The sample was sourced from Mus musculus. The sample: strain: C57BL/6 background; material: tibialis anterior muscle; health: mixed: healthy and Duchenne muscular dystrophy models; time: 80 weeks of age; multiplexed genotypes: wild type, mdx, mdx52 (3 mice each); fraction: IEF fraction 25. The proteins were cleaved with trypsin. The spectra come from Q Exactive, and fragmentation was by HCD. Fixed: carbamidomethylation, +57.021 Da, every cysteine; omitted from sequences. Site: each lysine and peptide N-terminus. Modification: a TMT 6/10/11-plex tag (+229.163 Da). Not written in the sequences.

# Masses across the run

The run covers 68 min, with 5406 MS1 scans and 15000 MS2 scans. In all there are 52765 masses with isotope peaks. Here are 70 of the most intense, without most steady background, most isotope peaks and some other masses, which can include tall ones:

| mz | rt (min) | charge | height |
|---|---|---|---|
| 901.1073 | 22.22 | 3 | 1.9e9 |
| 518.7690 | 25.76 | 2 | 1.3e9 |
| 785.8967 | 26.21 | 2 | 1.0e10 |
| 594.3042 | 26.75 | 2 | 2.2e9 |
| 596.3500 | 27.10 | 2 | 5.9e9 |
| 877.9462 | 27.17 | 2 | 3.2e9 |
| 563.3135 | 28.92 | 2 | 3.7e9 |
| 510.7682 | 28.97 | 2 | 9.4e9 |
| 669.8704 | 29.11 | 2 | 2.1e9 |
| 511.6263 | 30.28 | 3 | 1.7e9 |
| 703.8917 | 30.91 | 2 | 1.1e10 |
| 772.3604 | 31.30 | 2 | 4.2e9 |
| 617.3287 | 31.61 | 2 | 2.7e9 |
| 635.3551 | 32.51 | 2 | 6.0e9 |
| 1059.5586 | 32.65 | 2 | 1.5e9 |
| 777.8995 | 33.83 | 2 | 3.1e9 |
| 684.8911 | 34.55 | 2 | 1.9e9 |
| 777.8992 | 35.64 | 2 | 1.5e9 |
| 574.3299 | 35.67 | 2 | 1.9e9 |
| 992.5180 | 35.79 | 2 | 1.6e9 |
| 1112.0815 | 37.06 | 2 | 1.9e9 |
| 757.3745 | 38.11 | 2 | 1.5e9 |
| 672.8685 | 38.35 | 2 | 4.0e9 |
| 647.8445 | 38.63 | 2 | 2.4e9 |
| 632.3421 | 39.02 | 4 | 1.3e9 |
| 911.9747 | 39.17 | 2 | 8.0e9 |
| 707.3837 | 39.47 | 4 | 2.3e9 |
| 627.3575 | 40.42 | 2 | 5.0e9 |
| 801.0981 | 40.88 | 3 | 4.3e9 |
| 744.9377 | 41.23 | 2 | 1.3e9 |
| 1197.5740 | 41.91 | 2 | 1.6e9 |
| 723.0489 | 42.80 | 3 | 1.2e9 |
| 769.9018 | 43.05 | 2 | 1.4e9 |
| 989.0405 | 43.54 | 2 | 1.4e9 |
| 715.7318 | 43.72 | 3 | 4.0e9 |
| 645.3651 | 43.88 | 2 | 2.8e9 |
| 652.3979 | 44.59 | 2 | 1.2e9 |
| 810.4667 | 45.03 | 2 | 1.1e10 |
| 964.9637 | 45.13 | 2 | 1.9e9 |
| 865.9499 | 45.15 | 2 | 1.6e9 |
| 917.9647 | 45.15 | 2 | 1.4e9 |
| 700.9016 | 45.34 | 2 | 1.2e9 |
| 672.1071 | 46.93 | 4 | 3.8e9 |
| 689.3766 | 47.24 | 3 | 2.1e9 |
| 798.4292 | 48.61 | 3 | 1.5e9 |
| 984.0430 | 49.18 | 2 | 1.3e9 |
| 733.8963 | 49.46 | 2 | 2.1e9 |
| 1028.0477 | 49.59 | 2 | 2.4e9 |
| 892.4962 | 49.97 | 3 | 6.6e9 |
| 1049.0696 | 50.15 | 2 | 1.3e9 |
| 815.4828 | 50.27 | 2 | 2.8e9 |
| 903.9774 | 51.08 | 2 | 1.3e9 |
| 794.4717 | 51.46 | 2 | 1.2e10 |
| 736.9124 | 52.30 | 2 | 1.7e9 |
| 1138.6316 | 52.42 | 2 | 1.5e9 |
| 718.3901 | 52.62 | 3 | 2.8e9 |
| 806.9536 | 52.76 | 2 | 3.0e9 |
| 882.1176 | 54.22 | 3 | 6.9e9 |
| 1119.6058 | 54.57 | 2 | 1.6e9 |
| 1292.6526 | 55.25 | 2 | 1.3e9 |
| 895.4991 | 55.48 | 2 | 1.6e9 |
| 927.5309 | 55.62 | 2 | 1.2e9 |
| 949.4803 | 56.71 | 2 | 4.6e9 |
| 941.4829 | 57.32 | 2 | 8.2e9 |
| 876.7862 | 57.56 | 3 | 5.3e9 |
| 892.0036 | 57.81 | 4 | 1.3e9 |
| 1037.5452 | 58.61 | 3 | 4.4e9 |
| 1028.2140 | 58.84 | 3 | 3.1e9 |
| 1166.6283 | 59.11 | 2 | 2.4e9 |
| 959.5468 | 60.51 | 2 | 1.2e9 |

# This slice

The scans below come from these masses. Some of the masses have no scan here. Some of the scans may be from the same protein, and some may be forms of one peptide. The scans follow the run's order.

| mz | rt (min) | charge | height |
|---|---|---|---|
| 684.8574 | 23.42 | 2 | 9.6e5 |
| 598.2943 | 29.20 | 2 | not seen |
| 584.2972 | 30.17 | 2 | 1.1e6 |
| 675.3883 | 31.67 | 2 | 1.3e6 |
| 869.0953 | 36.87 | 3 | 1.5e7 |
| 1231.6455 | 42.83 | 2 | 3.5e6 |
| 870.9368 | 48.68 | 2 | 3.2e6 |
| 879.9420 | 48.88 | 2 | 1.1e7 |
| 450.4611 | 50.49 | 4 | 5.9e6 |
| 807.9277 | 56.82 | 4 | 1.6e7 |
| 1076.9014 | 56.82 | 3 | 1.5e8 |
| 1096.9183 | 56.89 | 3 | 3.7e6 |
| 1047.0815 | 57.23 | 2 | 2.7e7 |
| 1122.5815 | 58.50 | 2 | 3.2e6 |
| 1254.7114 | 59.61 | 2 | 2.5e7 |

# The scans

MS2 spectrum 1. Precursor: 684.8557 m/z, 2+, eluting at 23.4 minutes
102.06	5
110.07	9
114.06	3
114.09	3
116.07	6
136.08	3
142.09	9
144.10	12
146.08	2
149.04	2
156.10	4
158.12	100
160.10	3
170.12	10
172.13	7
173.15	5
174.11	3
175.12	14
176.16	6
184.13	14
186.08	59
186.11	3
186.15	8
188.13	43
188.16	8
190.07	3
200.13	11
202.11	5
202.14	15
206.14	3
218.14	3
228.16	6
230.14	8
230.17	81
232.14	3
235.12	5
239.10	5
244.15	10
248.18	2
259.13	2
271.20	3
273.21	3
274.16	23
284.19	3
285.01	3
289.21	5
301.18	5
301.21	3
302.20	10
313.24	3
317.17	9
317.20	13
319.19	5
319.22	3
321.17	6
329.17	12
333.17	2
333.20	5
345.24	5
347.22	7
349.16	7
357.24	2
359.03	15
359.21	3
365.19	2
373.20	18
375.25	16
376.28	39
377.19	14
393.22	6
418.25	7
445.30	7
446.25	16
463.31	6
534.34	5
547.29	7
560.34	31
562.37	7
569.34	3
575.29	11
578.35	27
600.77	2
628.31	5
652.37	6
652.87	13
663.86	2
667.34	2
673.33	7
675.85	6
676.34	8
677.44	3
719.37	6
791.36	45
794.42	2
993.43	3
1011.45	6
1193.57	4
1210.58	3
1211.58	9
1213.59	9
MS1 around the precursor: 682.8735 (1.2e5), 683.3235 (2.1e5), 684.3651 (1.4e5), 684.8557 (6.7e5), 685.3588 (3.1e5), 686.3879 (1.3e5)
Candidate: SEETDW[+15.9949]K
Match probability: 90%
From: Titin (Ttn, A2ASS6)
Explained peaks:
imm(E) 102.06
cleaved tag 230.17
a1 289.21
b1 317.20
y1 376.28
a2 418.25
b2 446.25
a3 547.29
y2-H2O 560.34
b3 575.29
y2 578.35
precursor-H2O 2+ 675.85
b4 676.34
b5 791.36
y4 794.42
b6 993.43

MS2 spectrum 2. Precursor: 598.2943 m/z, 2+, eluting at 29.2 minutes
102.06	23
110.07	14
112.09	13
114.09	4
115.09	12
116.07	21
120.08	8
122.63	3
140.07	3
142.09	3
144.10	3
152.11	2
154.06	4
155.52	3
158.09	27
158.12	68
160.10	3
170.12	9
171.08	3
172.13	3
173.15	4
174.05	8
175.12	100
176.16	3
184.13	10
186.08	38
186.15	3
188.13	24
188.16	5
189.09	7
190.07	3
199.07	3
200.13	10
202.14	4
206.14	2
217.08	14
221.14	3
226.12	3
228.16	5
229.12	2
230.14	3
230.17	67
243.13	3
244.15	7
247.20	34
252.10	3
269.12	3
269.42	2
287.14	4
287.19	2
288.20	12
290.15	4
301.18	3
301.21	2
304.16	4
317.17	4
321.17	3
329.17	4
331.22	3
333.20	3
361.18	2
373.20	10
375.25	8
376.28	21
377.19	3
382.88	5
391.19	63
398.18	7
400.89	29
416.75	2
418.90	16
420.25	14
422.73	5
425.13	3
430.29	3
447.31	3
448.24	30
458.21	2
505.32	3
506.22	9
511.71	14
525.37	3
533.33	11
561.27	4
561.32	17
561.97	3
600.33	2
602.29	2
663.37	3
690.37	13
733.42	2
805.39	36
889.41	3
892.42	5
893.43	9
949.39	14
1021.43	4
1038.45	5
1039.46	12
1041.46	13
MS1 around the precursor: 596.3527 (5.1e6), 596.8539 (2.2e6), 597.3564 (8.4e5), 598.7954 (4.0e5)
Candidate: W[+31.9898]LEDSER
Match probability: 90%
From: Leucine-rich repeat flightless-interacting protein 2 (Lrrfip2, A0A668KLE1)
Explained peaks:
imm(E) 102.06
imm(R-NH3) 112.09
y1-NH3 158.09
y1 175.12
cleaved tag 230.17
y2-NH3 287.14
y2 304.16
y3 391.19
a1 420.25
b1 448.24
y4 506.22
a2 533.33
b2 561.32
b3 690.37
b4 805.39
b5 892.42

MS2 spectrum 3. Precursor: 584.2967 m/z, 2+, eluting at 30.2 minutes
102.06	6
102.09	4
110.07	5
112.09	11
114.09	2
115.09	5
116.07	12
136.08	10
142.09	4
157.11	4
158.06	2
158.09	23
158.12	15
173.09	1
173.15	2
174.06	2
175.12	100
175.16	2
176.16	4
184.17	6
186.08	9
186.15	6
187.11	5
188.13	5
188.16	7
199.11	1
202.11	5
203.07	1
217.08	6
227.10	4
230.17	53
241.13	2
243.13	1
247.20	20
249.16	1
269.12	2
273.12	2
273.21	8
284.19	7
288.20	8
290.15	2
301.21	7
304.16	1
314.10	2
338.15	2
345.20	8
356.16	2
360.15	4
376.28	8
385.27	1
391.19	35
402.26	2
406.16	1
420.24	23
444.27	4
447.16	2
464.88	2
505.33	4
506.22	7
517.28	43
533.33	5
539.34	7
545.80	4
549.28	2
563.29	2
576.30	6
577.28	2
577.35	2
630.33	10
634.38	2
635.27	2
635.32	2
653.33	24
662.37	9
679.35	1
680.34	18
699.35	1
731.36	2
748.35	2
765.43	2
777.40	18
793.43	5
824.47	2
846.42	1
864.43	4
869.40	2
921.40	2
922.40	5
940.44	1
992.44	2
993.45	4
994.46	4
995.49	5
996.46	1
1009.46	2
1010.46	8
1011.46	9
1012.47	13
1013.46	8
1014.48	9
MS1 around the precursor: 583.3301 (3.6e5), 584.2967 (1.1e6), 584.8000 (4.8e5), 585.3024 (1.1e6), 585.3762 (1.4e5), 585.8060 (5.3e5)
Relative to scan 2, the neutral mass is about 28.00 Da lighter. Shared peaks include that scan's y1, y2, y3 and y4. Moved by the same mass: that scan's b1 to 420.24, b2 to 533.33, b3 to 662.37, b4 to 777.40, b5 to 864.43.
Candidate: W[+3.9949]LEDSER
Match probability: 90%
From: Leucine-rich repeat flightless-interacting protein 2 (Lrrfip2, A0A668KLE1)
Explained peaks:
imm(E) 102.06
imm(R-NH3) 112.09
y1-H2O 157.11
y1-NH3 158.09
y1 175.12
cleaved tag 230.17
y2 304.16
y3 391.19
b1 420.24
a2 505.33
y4 506.22
b2 533.33
a3 634.38
y5 635.27
b3 662.37
y6 748.35
b4 777.40
b5-H2O 846.42
b5 864.43

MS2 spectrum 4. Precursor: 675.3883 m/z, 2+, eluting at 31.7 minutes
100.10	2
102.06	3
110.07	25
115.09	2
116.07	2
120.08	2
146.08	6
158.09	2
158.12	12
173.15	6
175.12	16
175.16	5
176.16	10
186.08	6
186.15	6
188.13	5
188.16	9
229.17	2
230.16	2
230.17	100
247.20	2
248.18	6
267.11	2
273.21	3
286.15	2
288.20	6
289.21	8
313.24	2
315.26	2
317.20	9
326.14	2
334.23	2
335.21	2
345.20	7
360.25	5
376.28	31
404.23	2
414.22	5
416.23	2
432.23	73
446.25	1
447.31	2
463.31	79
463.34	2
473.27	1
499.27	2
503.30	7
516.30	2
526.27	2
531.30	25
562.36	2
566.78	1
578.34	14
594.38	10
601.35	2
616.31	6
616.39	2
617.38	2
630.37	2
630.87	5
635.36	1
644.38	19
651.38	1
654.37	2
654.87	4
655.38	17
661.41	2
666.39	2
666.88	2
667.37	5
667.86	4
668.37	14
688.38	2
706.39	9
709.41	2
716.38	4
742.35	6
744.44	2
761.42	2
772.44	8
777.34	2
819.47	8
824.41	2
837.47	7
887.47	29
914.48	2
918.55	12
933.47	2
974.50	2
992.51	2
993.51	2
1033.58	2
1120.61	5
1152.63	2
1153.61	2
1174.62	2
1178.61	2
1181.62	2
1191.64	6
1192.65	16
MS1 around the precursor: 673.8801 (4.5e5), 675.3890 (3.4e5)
Candidate: SDVLQDSK
Match probability: 99%
From: Mediator of RNA polymerase II transcription subunit 17 (Med17, Q8VCD5)
Explained peaks:
cleaved tag 230.17
a1 289.21
b1 317.20
y1 376.28
b2-H2O 414.22
b2 432.23
y2 463.31
a3 503.30
b3 531.30
y3 578.34
a4 616.39
b4 644.38
precursor-H2O 2+ 666.39
precursor-H2O 2+ M+1 666.88
y4-H2O 688.38
y4 706.39
a5 744.44
b5 772.44
y5 819.47
b6 887.47
y6 918.55
b7 974.50
y7 1033.58

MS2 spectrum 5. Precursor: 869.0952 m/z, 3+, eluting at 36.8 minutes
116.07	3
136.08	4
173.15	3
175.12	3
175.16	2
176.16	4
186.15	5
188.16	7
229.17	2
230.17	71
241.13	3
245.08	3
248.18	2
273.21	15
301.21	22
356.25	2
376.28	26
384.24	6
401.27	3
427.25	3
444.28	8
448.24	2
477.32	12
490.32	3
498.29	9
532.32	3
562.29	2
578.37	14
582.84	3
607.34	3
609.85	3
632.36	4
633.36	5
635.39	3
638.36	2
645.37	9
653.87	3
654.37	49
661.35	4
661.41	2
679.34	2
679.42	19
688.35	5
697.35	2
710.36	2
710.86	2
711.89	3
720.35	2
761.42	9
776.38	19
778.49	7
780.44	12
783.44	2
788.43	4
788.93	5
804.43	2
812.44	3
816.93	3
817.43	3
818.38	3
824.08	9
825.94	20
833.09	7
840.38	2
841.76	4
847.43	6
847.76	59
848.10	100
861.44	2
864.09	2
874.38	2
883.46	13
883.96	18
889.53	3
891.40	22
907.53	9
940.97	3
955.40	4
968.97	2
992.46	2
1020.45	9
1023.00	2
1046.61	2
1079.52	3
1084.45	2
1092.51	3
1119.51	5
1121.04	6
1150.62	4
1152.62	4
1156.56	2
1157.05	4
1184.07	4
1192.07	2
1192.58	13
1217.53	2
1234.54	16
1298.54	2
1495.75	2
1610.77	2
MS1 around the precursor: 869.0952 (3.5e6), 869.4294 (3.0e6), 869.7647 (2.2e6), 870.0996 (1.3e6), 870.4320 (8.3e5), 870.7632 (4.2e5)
Candidate: AM[+15.9949]NYDDEVDE[+14.0157]TREVTTTK
Match probability: 90%
From: Titin (Ttn, A2ASS6)
Explained peaks:
imm(Y) 136.08
cleaved tag 230.17
a1 273.21
b1 301.21
y1 376.28
b2-CH4SO 384.24
b2 448.24
y2 477.32
b3-CH4SO 498.29
y7 2+ 532.32
b3 562.29
y3 578.37
y8 2+ 582.84
y9-H2O 2+ 645.37
y9 2+ 654.37
b4-CH4SO 661.35
y4-H2O 661.41
y4 679.42
y10 2+ 711.89
y11 2+ 761.42
b5-CH4SO 776.38
y5 778.49
y12-H2O 2+ 816.93
y12-NH3 2+ 817.43
y12 2+ 825.94
b5 840.38
precursor-CH4SO 3+ 847.76
precursor-CH4SO 3+ M+1 848.10
y13 2+ 883.46
y13 2+ M+1 883.96
y6-H2O 889.53
b6-CH4SO 891.40
y6 907.53
y14 2+ 940.97
b6 955.40
b7-CH4SO 1020.45
y7-NH3 1046.61
y16 2+ 1079.52
b7 1084.45
b8-CH4SO 1119.51
b9-CH4SO 1234.54
b9 1298.54

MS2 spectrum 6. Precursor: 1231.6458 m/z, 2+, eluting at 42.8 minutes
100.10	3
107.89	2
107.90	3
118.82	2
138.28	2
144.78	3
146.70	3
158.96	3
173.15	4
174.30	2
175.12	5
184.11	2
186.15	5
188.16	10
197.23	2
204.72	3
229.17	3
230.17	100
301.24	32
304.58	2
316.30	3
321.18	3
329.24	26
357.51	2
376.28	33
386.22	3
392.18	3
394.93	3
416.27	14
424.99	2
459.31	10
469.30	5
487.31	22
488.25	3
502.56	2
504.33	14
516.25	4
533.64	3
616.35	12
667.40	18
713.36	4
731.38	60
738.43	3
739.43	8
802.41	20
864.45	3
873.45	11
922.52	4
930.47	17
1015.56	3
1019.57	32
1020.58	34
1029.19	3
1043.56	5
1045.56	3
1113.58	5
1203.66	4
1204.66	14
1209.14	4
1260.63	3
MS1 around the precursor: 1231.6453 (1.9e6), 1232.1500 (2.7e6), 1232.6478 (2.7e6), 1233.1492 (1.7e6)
Candidate: VSAEN[+0.9840]AAGLSEPSPPSAYQK
Match probability: 99%
From: Titin (Ttn, A2ASS6)
Explained peaks:
cleaved tag 230.17
a1 301.24
b1 329.24
y1 376.28
b2 416.27
a3 459.31
b3-H2O 469.30
b3 487.31
y2 504.33
internal PPSAY 516.25
b4 616.35
y3 667.40
b5-H2O 713.36
b5 731.38
y4 738.43
b6 802.41
b7 873.45
y6 922.52
b8 930.47
a9 1015.56
y7 1019.57
y7 M+1 1020.58
b9 1043.56
y9 1203.66

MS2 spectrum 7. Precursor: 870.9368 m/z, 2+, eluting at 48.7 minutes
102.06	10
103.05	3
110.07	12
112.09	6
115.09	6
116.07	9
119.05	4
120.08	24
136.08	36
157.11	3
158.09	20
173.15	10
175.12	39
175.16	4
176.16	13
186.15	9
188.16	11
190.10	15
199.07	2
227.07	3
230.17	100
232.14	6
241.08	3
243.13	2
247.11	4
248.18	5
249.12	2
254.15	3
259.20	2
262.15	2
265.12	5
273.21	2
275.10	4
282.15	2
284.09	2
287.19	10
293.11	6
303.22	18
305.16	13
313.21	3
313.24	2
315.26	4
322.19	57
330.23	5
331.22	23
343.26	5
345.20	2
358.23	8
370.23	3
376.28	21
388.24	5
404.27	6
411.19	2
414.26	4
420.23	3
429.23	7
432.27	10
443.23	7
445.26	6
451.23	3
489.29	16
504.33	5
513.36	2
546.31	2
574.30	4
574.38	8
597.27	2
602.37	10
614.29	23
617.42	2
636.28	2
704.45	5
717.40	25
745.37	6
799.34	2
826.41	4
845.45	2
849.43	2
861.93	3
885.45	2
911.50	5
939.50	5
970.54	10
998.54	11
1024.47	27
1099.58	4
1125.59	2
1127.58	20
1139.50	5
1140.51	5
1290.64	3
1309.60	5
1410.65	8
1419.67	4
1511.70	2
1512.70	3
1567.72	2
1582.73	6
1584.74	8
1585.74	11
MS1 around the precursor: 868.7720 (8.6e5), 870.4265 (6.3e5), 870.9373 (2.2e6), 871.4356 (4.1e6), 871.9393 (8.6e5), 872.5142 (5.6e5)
Candidate: TTGLDE[-18.0106]GLEYEFR
Match probability: 85%
From: Titin (Ttn, A2ASS6)
Explained peaks:
imm(E) 102.06
imm(R-NH3) 112.09
imm(F) 120.08
imm(Y) 136.08
y1-H2O 157.11
y1-NH3 158.09
y1 175.12
internal DE[-18.0106]-CO 199.07
internal DE[-18.0106] 227.07
cleaved tag 230.17
internal LE 243.13
internal EY-CO 265.12
internal EY-H2O 275.10
internal E[-18.0106]GL 282.15
internal DE[-18.0106]G 284.09
internal EY 293.11
a1 303.22
y2-NH3 305.16
y2 322.19
b1 331.22
a2 404.27
internal E[-18.0106]GLE 411.19
b2-H2O 414.26
b2 432.27
y3 451.23
b3 489.29
a4 574.38
y4-NH3 597.27
b4 602.37
y4 614.29
b5 717.40
precursor-H2O 2+ 861.93
b7 885.45
a8 970.54
b8 998.54
y8 1024.47
a9 1099.58
b9 1127.58
y9 1139.50
y9 M+1 1140.51
b10 1290.64
y11 1309.60
y12 1410.65
b11 1419.67

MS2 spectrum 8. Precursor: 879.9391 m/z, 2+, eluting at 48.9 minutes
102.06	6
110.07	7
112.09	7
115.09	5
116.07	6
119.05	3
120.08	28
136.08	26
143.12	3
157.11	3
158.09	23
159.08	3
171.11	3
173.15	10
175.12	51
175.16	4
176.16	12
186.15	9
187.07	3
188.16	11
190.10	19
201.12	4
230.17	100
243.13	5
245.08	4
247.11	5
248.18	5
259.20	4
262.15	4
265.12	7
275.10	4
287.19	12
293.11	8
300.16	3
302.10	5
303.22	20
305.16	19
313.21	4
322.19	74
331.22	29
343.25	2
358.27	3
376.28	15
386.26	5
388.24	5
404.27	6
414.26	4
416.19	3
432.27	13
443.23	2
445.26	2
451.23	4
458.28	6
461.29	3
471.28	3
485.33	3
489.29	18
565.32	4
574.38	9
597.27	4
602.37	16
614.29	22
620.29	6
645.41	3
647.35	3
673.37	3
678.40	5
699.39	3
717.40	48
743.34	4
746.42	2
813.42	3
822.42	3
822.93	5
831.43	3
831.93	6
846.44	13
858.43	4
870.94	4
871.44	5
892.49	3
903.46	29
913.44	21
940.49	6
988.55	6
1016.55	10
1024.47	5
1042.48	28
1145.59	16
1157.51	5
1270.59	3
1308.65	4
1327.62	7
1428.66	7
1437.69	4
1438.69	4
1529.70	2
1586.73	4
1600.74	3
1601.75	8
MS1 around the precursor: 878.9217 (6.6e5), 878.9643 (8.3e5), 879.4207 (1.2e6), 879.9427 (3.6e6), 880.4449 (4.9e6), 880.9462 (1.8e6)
Relative to scan 7, this peptide measures about 18.00 Da heavier. Recurring here: scan 7's b2, b3, b4, b5, y1, y2, y3 and y4. Moved by the same mass: scan 7's b7 to 903.46, b8 to 1016.55, b9 to 1145.59, b10 to 1308.65, b11 to 1437.69.
Candidate: TTGLDEGLEYEFR
Match probability: 99%
From: Titin (Ttn, A2ASS6)
Explained peaks:
imm(E) 102.06
imm(R-NH3) 112.09
imm(F) 120.08
imm(Y) 136.08
internal GL-CO 143.12
y1-H2O 157.11
y1-NH3 158.09
internal TG 159.08
internal GL 171.11
y1 175.12
internal EG 187.07
cleaved tag 230.17
internal LE 243.13
internal DE 245.08
internal EY-CO 265.12
internal EY-H2O 275.10
internal EY 293.11
internal EGL 300.16
internal DEG 302.10
a1 303.22
y2-NH3 305.16
y2 322.19
b1 331.22
a2 404.27
b2-H2O 414.26
b2 432.27
y3 451.23
a3 461.29
b3-H2O 471.28
b3 489.29
a4 574.38
y4-NH3 597.27
b4 602.37
y4 614.29
b5-H2O 699.39
b5 717.40
y5 743.34
b6 846.44
precursor-H2O 2+ 870.94
precursor-H2O 2+ M+1 871.44
b7 903.46
y7 913.44
a8 988.55
b8 1016.55
y8-H2O 1024.47
y8 1042.48
b9 1145.59
y9 1157.51
y10 1270.59
b10 1308.65
y11 1327.62
y12 1428.66
b11 1437.69
b11 M+1 1438.69

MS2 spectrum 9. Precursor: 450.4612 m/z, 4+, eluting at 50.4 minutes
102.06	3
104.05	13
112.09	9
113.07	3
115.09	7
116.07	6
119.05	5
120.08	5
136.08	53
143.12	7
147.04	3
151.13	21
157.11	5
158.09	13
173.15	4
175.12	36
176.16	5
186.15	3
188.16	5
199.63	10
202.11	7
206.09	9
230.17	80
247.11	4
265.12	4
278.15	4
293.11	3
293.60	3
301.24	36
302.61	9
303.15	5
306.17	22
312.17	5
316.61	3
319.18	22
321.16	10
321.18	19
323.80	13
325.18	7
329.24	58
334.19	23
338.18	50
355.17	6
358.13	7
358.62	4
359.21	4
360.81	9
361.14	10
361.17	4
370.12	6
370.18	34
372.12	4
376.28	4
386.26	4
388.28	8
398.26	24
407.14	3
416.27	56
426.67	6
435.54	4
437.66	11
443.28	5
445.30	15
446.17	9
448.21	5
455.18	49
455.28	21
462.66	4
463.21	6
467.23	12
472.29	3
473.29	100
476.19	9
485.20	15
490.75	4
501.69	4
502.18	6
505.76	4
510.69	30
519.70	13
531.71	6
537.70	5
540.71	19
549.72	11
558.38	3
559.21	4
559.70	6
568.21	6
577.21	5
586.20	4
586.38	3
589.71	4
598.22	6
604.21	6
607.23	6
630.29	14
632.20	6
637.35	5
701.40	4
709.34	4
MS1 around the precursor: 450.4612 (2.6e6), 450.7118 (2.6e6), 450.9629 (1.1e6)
Candidate: no confident match

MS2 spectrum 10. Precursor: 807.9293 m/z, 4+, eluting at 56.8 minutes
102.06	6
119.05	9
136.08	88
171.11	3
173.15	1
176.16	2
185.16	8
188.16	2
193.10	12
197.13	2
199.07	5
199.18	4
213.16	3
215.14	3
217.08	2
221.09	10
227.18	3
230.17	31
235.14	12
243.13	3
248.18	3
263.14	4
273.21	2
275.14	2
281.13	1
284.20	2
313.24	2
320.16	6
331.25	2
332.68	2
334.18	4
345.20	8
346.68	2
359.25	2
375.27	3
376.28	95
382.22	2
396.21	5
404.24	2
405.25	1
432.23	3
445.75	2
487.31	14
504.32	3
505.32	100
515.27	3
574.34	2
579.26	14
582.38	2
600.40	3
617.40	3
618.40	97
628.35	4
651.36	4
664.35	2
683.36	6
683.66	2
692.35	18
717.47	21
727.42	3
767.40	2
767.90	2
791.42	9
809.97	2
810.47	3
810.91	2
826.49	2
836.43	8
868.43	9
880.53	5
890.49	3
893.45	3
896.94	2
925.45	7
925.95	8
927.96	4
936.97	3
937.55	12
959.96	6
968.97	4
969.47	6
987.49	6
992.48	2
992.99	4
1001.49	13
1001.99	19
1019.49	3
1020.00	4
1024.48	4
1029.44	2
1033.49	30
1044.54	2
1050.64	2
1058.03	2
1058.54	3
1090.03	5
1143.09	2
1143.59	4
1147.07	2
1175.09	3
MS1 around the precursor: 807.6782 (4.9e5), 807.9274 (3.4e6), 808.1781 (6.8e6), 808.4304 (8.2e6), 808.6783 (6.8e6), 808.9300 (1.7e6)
Candidate: DSM[+15.9949]IVVW[+3.9949]ERPASDGGSEILGYVLEK
Match probability: 85%
From: Titin (Ttn, A2ASS6)
Explained peaks:
imm(E) 102.06
imm(Y) 136.08
internal LG 171.11
internal IV-CO 185.16
internal GY-CO 193.10
internal SE-H2O 199.07
internal IL-CO 199.18
internal IV 213.16
internal EI-CO 215.14
internal SE 217.08
internal GY 221.09
internal IL 227.18
cleaved tag 230.17
internal YV-CO 235.14
internal EI 243.13
internal YV 263.14
internal ILG 284.20
internal GYV 320.16
internal LGY 334.18
b1 345.20
y1-NH3 359.25
y1 376.28
a2 404.24
b2 432.23
y2-H2O 487.31
y2 505.32
b3-CH4SO 515.27
b3 579.26
y3-H2O 600.40
y3 618.40
b4-CH4SO 628.35
a4 664.35
b9 2+ 683.36
b4 692.35
y4 717.47
b5-CH4SO 727.42
b11 2+ 767.40
b11 2+ M+1 767.90
b5 791.42
b12 2+ 810.91
b6-CH4SO 826.49
b13 2+ 868.43
y5 880.53
b6 890.49
b14 2+ 896.94
b15 2+ 925.45
b15 2+ M+1 925.95
y6 937.55
b16-H2O 2+ 959.96
b16 2+ 968.97
b16 2+ M+1 969.47
b17-H2O 2+ 1024.48
b17 2+ 1033.49
y7 1050.64
b18 2+ 1090.03
b20 2+ 1175.09

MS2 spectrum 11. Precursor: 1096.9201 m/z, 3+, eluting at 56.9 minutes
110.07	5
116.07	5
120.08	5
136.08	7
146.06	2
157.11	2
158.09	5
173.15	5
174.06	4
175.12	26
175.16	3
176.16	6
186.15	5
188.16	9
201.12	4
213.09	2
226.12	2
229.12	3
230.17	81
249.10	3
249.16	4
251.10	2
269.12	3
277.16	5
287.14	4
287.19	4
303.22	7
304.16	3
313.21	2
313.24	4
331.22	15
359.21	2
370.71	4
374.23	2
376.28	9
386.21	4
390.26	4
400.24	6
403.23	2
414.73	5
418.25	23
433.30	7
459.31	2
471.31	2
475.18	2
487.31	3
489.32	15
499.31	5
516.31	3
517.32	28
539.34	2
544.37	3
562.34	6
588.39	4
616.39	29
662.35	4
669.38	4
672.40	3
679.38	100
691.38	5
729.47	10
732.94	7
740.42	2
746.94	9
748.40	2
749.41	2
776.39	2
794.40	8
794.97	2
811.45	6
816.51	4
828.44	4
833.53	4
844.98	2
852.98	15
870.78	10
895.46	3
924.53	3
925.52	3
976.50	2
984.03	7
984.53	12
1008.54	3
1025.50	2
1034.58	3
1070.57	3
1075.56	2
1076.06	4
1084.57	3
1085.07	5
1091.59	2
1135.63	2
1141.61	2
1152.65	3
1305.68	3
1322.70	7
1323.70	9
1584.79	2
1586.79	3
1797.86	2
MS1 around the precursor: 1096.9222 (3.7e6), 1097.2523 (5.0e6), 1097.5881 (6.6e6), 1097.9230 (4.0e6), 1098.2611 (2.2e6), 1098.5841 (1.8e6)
Candidate: TSVVLSW[+31.9898]TKPDFDGGSIITDYLVER
Match probability: 90%
From: Titin (Ttn, A2ASS6)
Explained peaks:
imm(F) 120.08
imm(Y) 136.08
y1-H2O 157.11
y1-NH3 158.09
y1 175.12
internal LS 201.12
internal PD 213.09
internal VE 229.12
cleaved tag 230.17
internal YL-CO 249.16
internal YL 277.16
y2-NH3 287.14
a1 303.22
y2 304.16
b1 331.22
y3-NH3 386.21
a2 390.26
b2-H2O 400.24
y3 403.23
b2 418.25
internal TK 459.31
internal PDFD 475.18
a3 489.32
b3-H2O 499.31
y4 516.31
b3 517.32
a4 588.39
b4 616.39
y5-NH3 662.35
y5 679.38
b5 729.47
b9 2+ 746.94
y6-H2O 776.39
y6 794.40
b6 816.51
b11 2+ 852.98
y7 895.46
b13 2+ 984.03
b13 2+ M+1 984.53
y8 1008.54
b7 1034.58
b16-H2O 2+ 1075.56
b16-NH3 2+ 1076.06
b16 2+ 1084.57
b16 2+ M+1 1085.07
b8 1135.63
b20 2+ 1305.68
y12 1322.70
y12 M+1 1323.70
y14 1584.79

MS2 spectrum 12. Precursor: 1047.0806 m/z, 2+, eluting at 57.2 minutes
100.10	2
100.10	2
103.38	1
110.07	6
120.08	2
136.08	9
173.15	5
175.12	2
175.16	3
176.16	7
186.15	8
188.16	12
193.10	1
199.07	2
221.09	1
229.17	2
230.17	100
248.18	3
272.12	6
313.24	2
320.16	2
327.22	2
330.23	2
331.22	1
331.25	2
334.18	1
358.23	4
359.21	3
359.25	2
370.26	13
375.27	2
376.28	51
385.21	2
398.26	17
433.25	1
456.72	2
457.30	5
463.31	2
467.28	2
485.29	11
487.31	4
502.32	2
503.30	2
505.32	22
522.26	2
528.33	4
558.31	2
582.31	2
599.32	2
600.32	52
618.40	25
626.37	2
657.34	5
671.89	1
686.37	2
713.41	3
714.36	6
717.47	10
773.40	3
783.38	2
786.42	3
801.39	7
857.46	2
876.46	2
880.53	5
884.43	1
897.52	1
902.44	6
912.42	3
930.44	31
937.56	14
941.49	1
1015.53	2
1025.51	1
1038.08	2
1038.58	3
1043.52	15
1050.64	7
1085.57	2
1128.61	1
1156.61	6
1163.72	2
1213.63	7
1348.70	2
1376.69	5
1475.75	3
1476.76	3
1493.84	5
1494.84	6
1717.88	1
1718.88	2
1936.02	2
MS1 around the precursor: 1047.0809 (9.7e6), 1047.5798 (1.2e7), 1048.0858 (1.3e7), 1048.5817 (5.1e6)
Against scan 10, this peptide measures about 1135.54 Da lighter. Shared peaks include that scan's y1, y2, y3, y4, y5, y6 and y7.
Candidate: PASDGGSEILGYVLEK
Match probability: 99%
From: Titin (Ttn, A2ASS6)
Explained peaks:
imm(Y) 136.08
internal GY-CO 193.10
internal GY 221.09
cleaved tag 230.17
internal GYV 320.16
b1 327.22
internal LGY 334.18
y1-NH3 359.25
a2 370.26
y1 376.28
b2 398.26
internal LGYV 433.25
a3 457.30
b3-H2O 467.28
b3 485.29
y2-H2O 487.31
y2 505.32
b4-H2O 582.31
b4 600.32
y3 618.40
b5 657.34
a6 686.37
b6 714.36
y4 717.47
a7 773.40
b7-H2O 783.38
b7 801.39
y5 880.53
a8 902.44
b8-H2O 912.42
b8 930.44
y6 937.56
a9 1015.53
b9-H2O 1025.51
precursor-H2O 2+ 1038.08
precursor-H2O 2+ M+1 1038.58
b9 1043.52
y7 1050.64
a10 1128.61
b10 1156.61
y8 1163.72
b11 1213.63
a12 1348.70
b12 1376.69
b13 1475.75
b13 M+1 1476.76
y12 1493.84
y12 M+1 1494.84
b15 1717.88
b15 M+1 1718.88

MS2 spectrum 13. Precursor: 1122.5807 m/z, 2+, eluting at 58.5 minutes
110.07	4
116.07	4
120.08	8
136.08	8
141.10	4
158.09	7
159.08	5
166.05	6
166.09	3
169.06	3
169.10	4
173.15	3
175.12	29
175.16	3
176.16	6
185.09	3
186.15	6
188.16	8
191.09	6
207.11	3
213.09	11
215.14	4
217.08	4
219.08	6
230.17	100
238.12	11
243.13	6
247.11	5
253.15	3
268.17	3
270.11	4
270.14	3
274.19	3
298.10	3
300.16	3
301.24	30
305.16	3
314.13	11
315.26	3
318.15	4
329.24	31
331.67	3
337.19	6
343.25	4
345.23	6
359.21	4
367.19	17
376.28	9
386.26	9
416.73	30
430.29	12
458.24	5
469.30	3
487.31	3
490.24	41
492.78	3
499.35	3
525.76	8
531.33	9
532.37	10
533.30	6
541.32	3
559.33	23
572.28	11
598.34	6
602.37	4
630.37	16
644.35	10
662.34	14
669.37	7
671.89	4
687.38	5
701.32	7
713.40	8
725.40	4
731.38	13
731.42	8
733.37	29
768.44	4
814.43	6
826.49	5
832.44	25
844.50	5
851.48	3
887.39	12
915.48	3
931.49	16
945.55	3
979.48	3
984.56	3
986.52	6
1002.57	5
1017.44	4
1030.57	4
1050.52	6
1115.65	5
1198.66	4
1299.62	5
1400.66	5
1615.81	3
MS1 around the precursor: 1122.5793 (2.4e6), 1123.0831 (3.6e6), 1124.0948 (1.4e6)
Candidate: VTEATITGLIQ[+0.9840]GEEYSFR
Match probability: 98%
From: Titin (Ttn, A2ASS6)
Explained peaks:
imm(F) 120.08
imm(Y) 136.08
y1-NH3 158.09
y1 175.12
cleaved tag 230.17
internal IQ[+0.9840]G 300.16
a1 301.24
y2-NH3 305.16
b1 329.24
b2 430.29
a3 531.33
b3-H2O 541.32
b3 559.33
y4 572.28
a4 602.37
b4 630.37
y5 701.32
b5-H2O 713.40
b5 731.42
b6-H2O 826.49
b6 844.50
y7 887.39
b7 945.55
b8-H2O 984.56
b8 1002.57
b9 1115.65
y11 1299.62
y12 1400.66

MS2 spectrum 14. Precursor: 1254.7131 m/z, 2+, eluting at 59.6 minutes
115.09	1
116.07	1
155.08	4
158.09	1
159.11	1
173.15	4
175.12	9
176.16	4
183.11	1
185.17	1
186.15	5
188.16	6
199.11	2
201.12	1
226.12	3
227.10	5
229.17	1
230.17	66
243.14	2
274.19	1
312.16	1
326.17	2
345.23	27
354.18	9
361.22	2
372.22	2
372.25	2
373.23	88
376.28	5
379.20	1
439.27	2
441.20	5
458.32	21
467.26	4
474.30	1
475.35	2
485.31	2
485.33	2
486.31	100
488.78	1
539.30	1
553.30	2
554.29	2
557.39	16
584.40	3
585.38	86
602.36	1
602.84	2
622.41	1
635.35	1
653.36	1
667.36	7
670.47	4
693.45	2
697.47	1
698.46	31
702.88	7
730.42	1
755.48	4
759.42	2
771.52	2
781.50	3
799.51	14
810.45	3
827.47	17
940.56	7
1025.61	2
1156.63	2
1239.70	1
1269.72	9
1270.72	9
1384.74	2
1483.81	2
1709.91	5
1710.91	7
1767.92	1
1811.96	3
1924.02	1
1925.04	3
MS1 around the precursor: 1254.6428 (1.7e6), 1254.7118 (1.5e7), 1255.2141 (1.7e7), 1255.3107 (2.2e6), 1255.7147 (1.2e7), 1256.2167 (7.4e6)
Candidate: E[+14.0157]LVITPEVDLSEIPGAQISVR
Match probability: 90%
From: Titin (Ttn, A2ASS6)
Explained peaks:
internal PG 155.08
y1-NH3 158.09
y1 175.12
internal LS-H2O 183.11
internal TP 199.11
internal LS 201.12
internal PGA 226.12
internal PE 227.10
cleaved tag 230.17
y2 274.19
internal PEV 326.17
a1 345.23
internal PGAQ 354.18
y3 361.22
b1 373.23
internal PEVD 441.20
a2 458.32
internal PGAQI 467.26
y4 474.30
b2 486.31
internal PGAQIS 554.29
a3 557.39
b3 585.38
y5 602.36
a4 670.47
b4 698.46
y7 730.42
a5 771.52
b5-H2O 781.50
b5 799.51
y8-NH3 810.45
y8 827.47
y9 940.56
b7 1025.61
y11 1156.63
b9 1239.70
y12 1269.72
y12 M+1 1270.72
y13 1384.74
y14 1483.81
y16 1709.91
y16 M+1 1710.91

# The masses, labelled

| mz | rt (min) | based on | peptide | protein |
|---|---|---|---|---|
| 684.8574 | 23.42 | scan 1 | SEETDW[+15.9949]K | Ttn |
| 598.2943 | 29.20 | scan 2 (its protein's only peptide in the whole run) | W[+31.9898]LEDSER | Lrrfip2 (rests on one peptide) |
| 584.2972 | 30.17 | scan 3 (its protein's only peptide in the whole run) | W[+3.9949]LEDSER | Lrrfip2 (rests on one peptide) |
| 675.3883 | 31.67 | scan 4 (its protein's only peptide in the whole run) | SDVLQDSK | Med17 (rests on one peptide) |
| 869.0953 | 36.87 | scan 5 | AM[+15.9949]NYDDEVDE[+14.0157]TREVTTTK | Ttn |
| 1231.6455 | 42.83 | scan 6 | VSAEN[+0.9840]AAGLSEPSPPSAYQK | Ttn |
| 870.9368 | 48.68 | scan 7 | TTGLDE[-18.0106]GLEYEFR | Ttn |
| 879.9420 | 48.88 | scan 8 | TTGLDEGLEYEFR | Ttn |
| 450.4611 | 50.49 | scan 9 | not assigned | - |
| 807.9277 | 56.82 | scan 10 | DSM[+15.9949]IVVW[+3.9949]ERPASDGGSEILGYVLEK | Ttn |
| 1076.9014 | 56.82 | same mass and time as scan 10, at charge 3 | DSM[+15.9949]IVVW[+3.9949]ERPASDGGSEILGYVLEK | Ttn |
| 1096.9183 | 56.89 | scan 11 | TSVVLSW[+31.9898]TKPDFDGGSIITDYLVER | Ttn |
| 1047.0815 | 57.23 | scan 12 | PASDGGSEILGYVLEK | Ttn |
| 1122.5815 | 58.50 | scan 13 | VTEATITGLIQ[+0.9840]GEEYSFR | Ttn |
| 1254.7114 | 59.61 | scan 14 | E[+14.0157]LVITPEVDLSEIPGAQISVR | Ttn |

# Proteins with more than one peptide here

- Scans 1, 5, 6, 7, 8, 10, 11, 12, 13 and 14: 9 peptides of Titin (Ttn, A2ASS6). These scans cover residues 23892-23909, 24540-24564, 24600-24619, 26355-26367, 27914-27920, 29266-29290, 29345-29365 and 33010-33027 of its 35213 residues.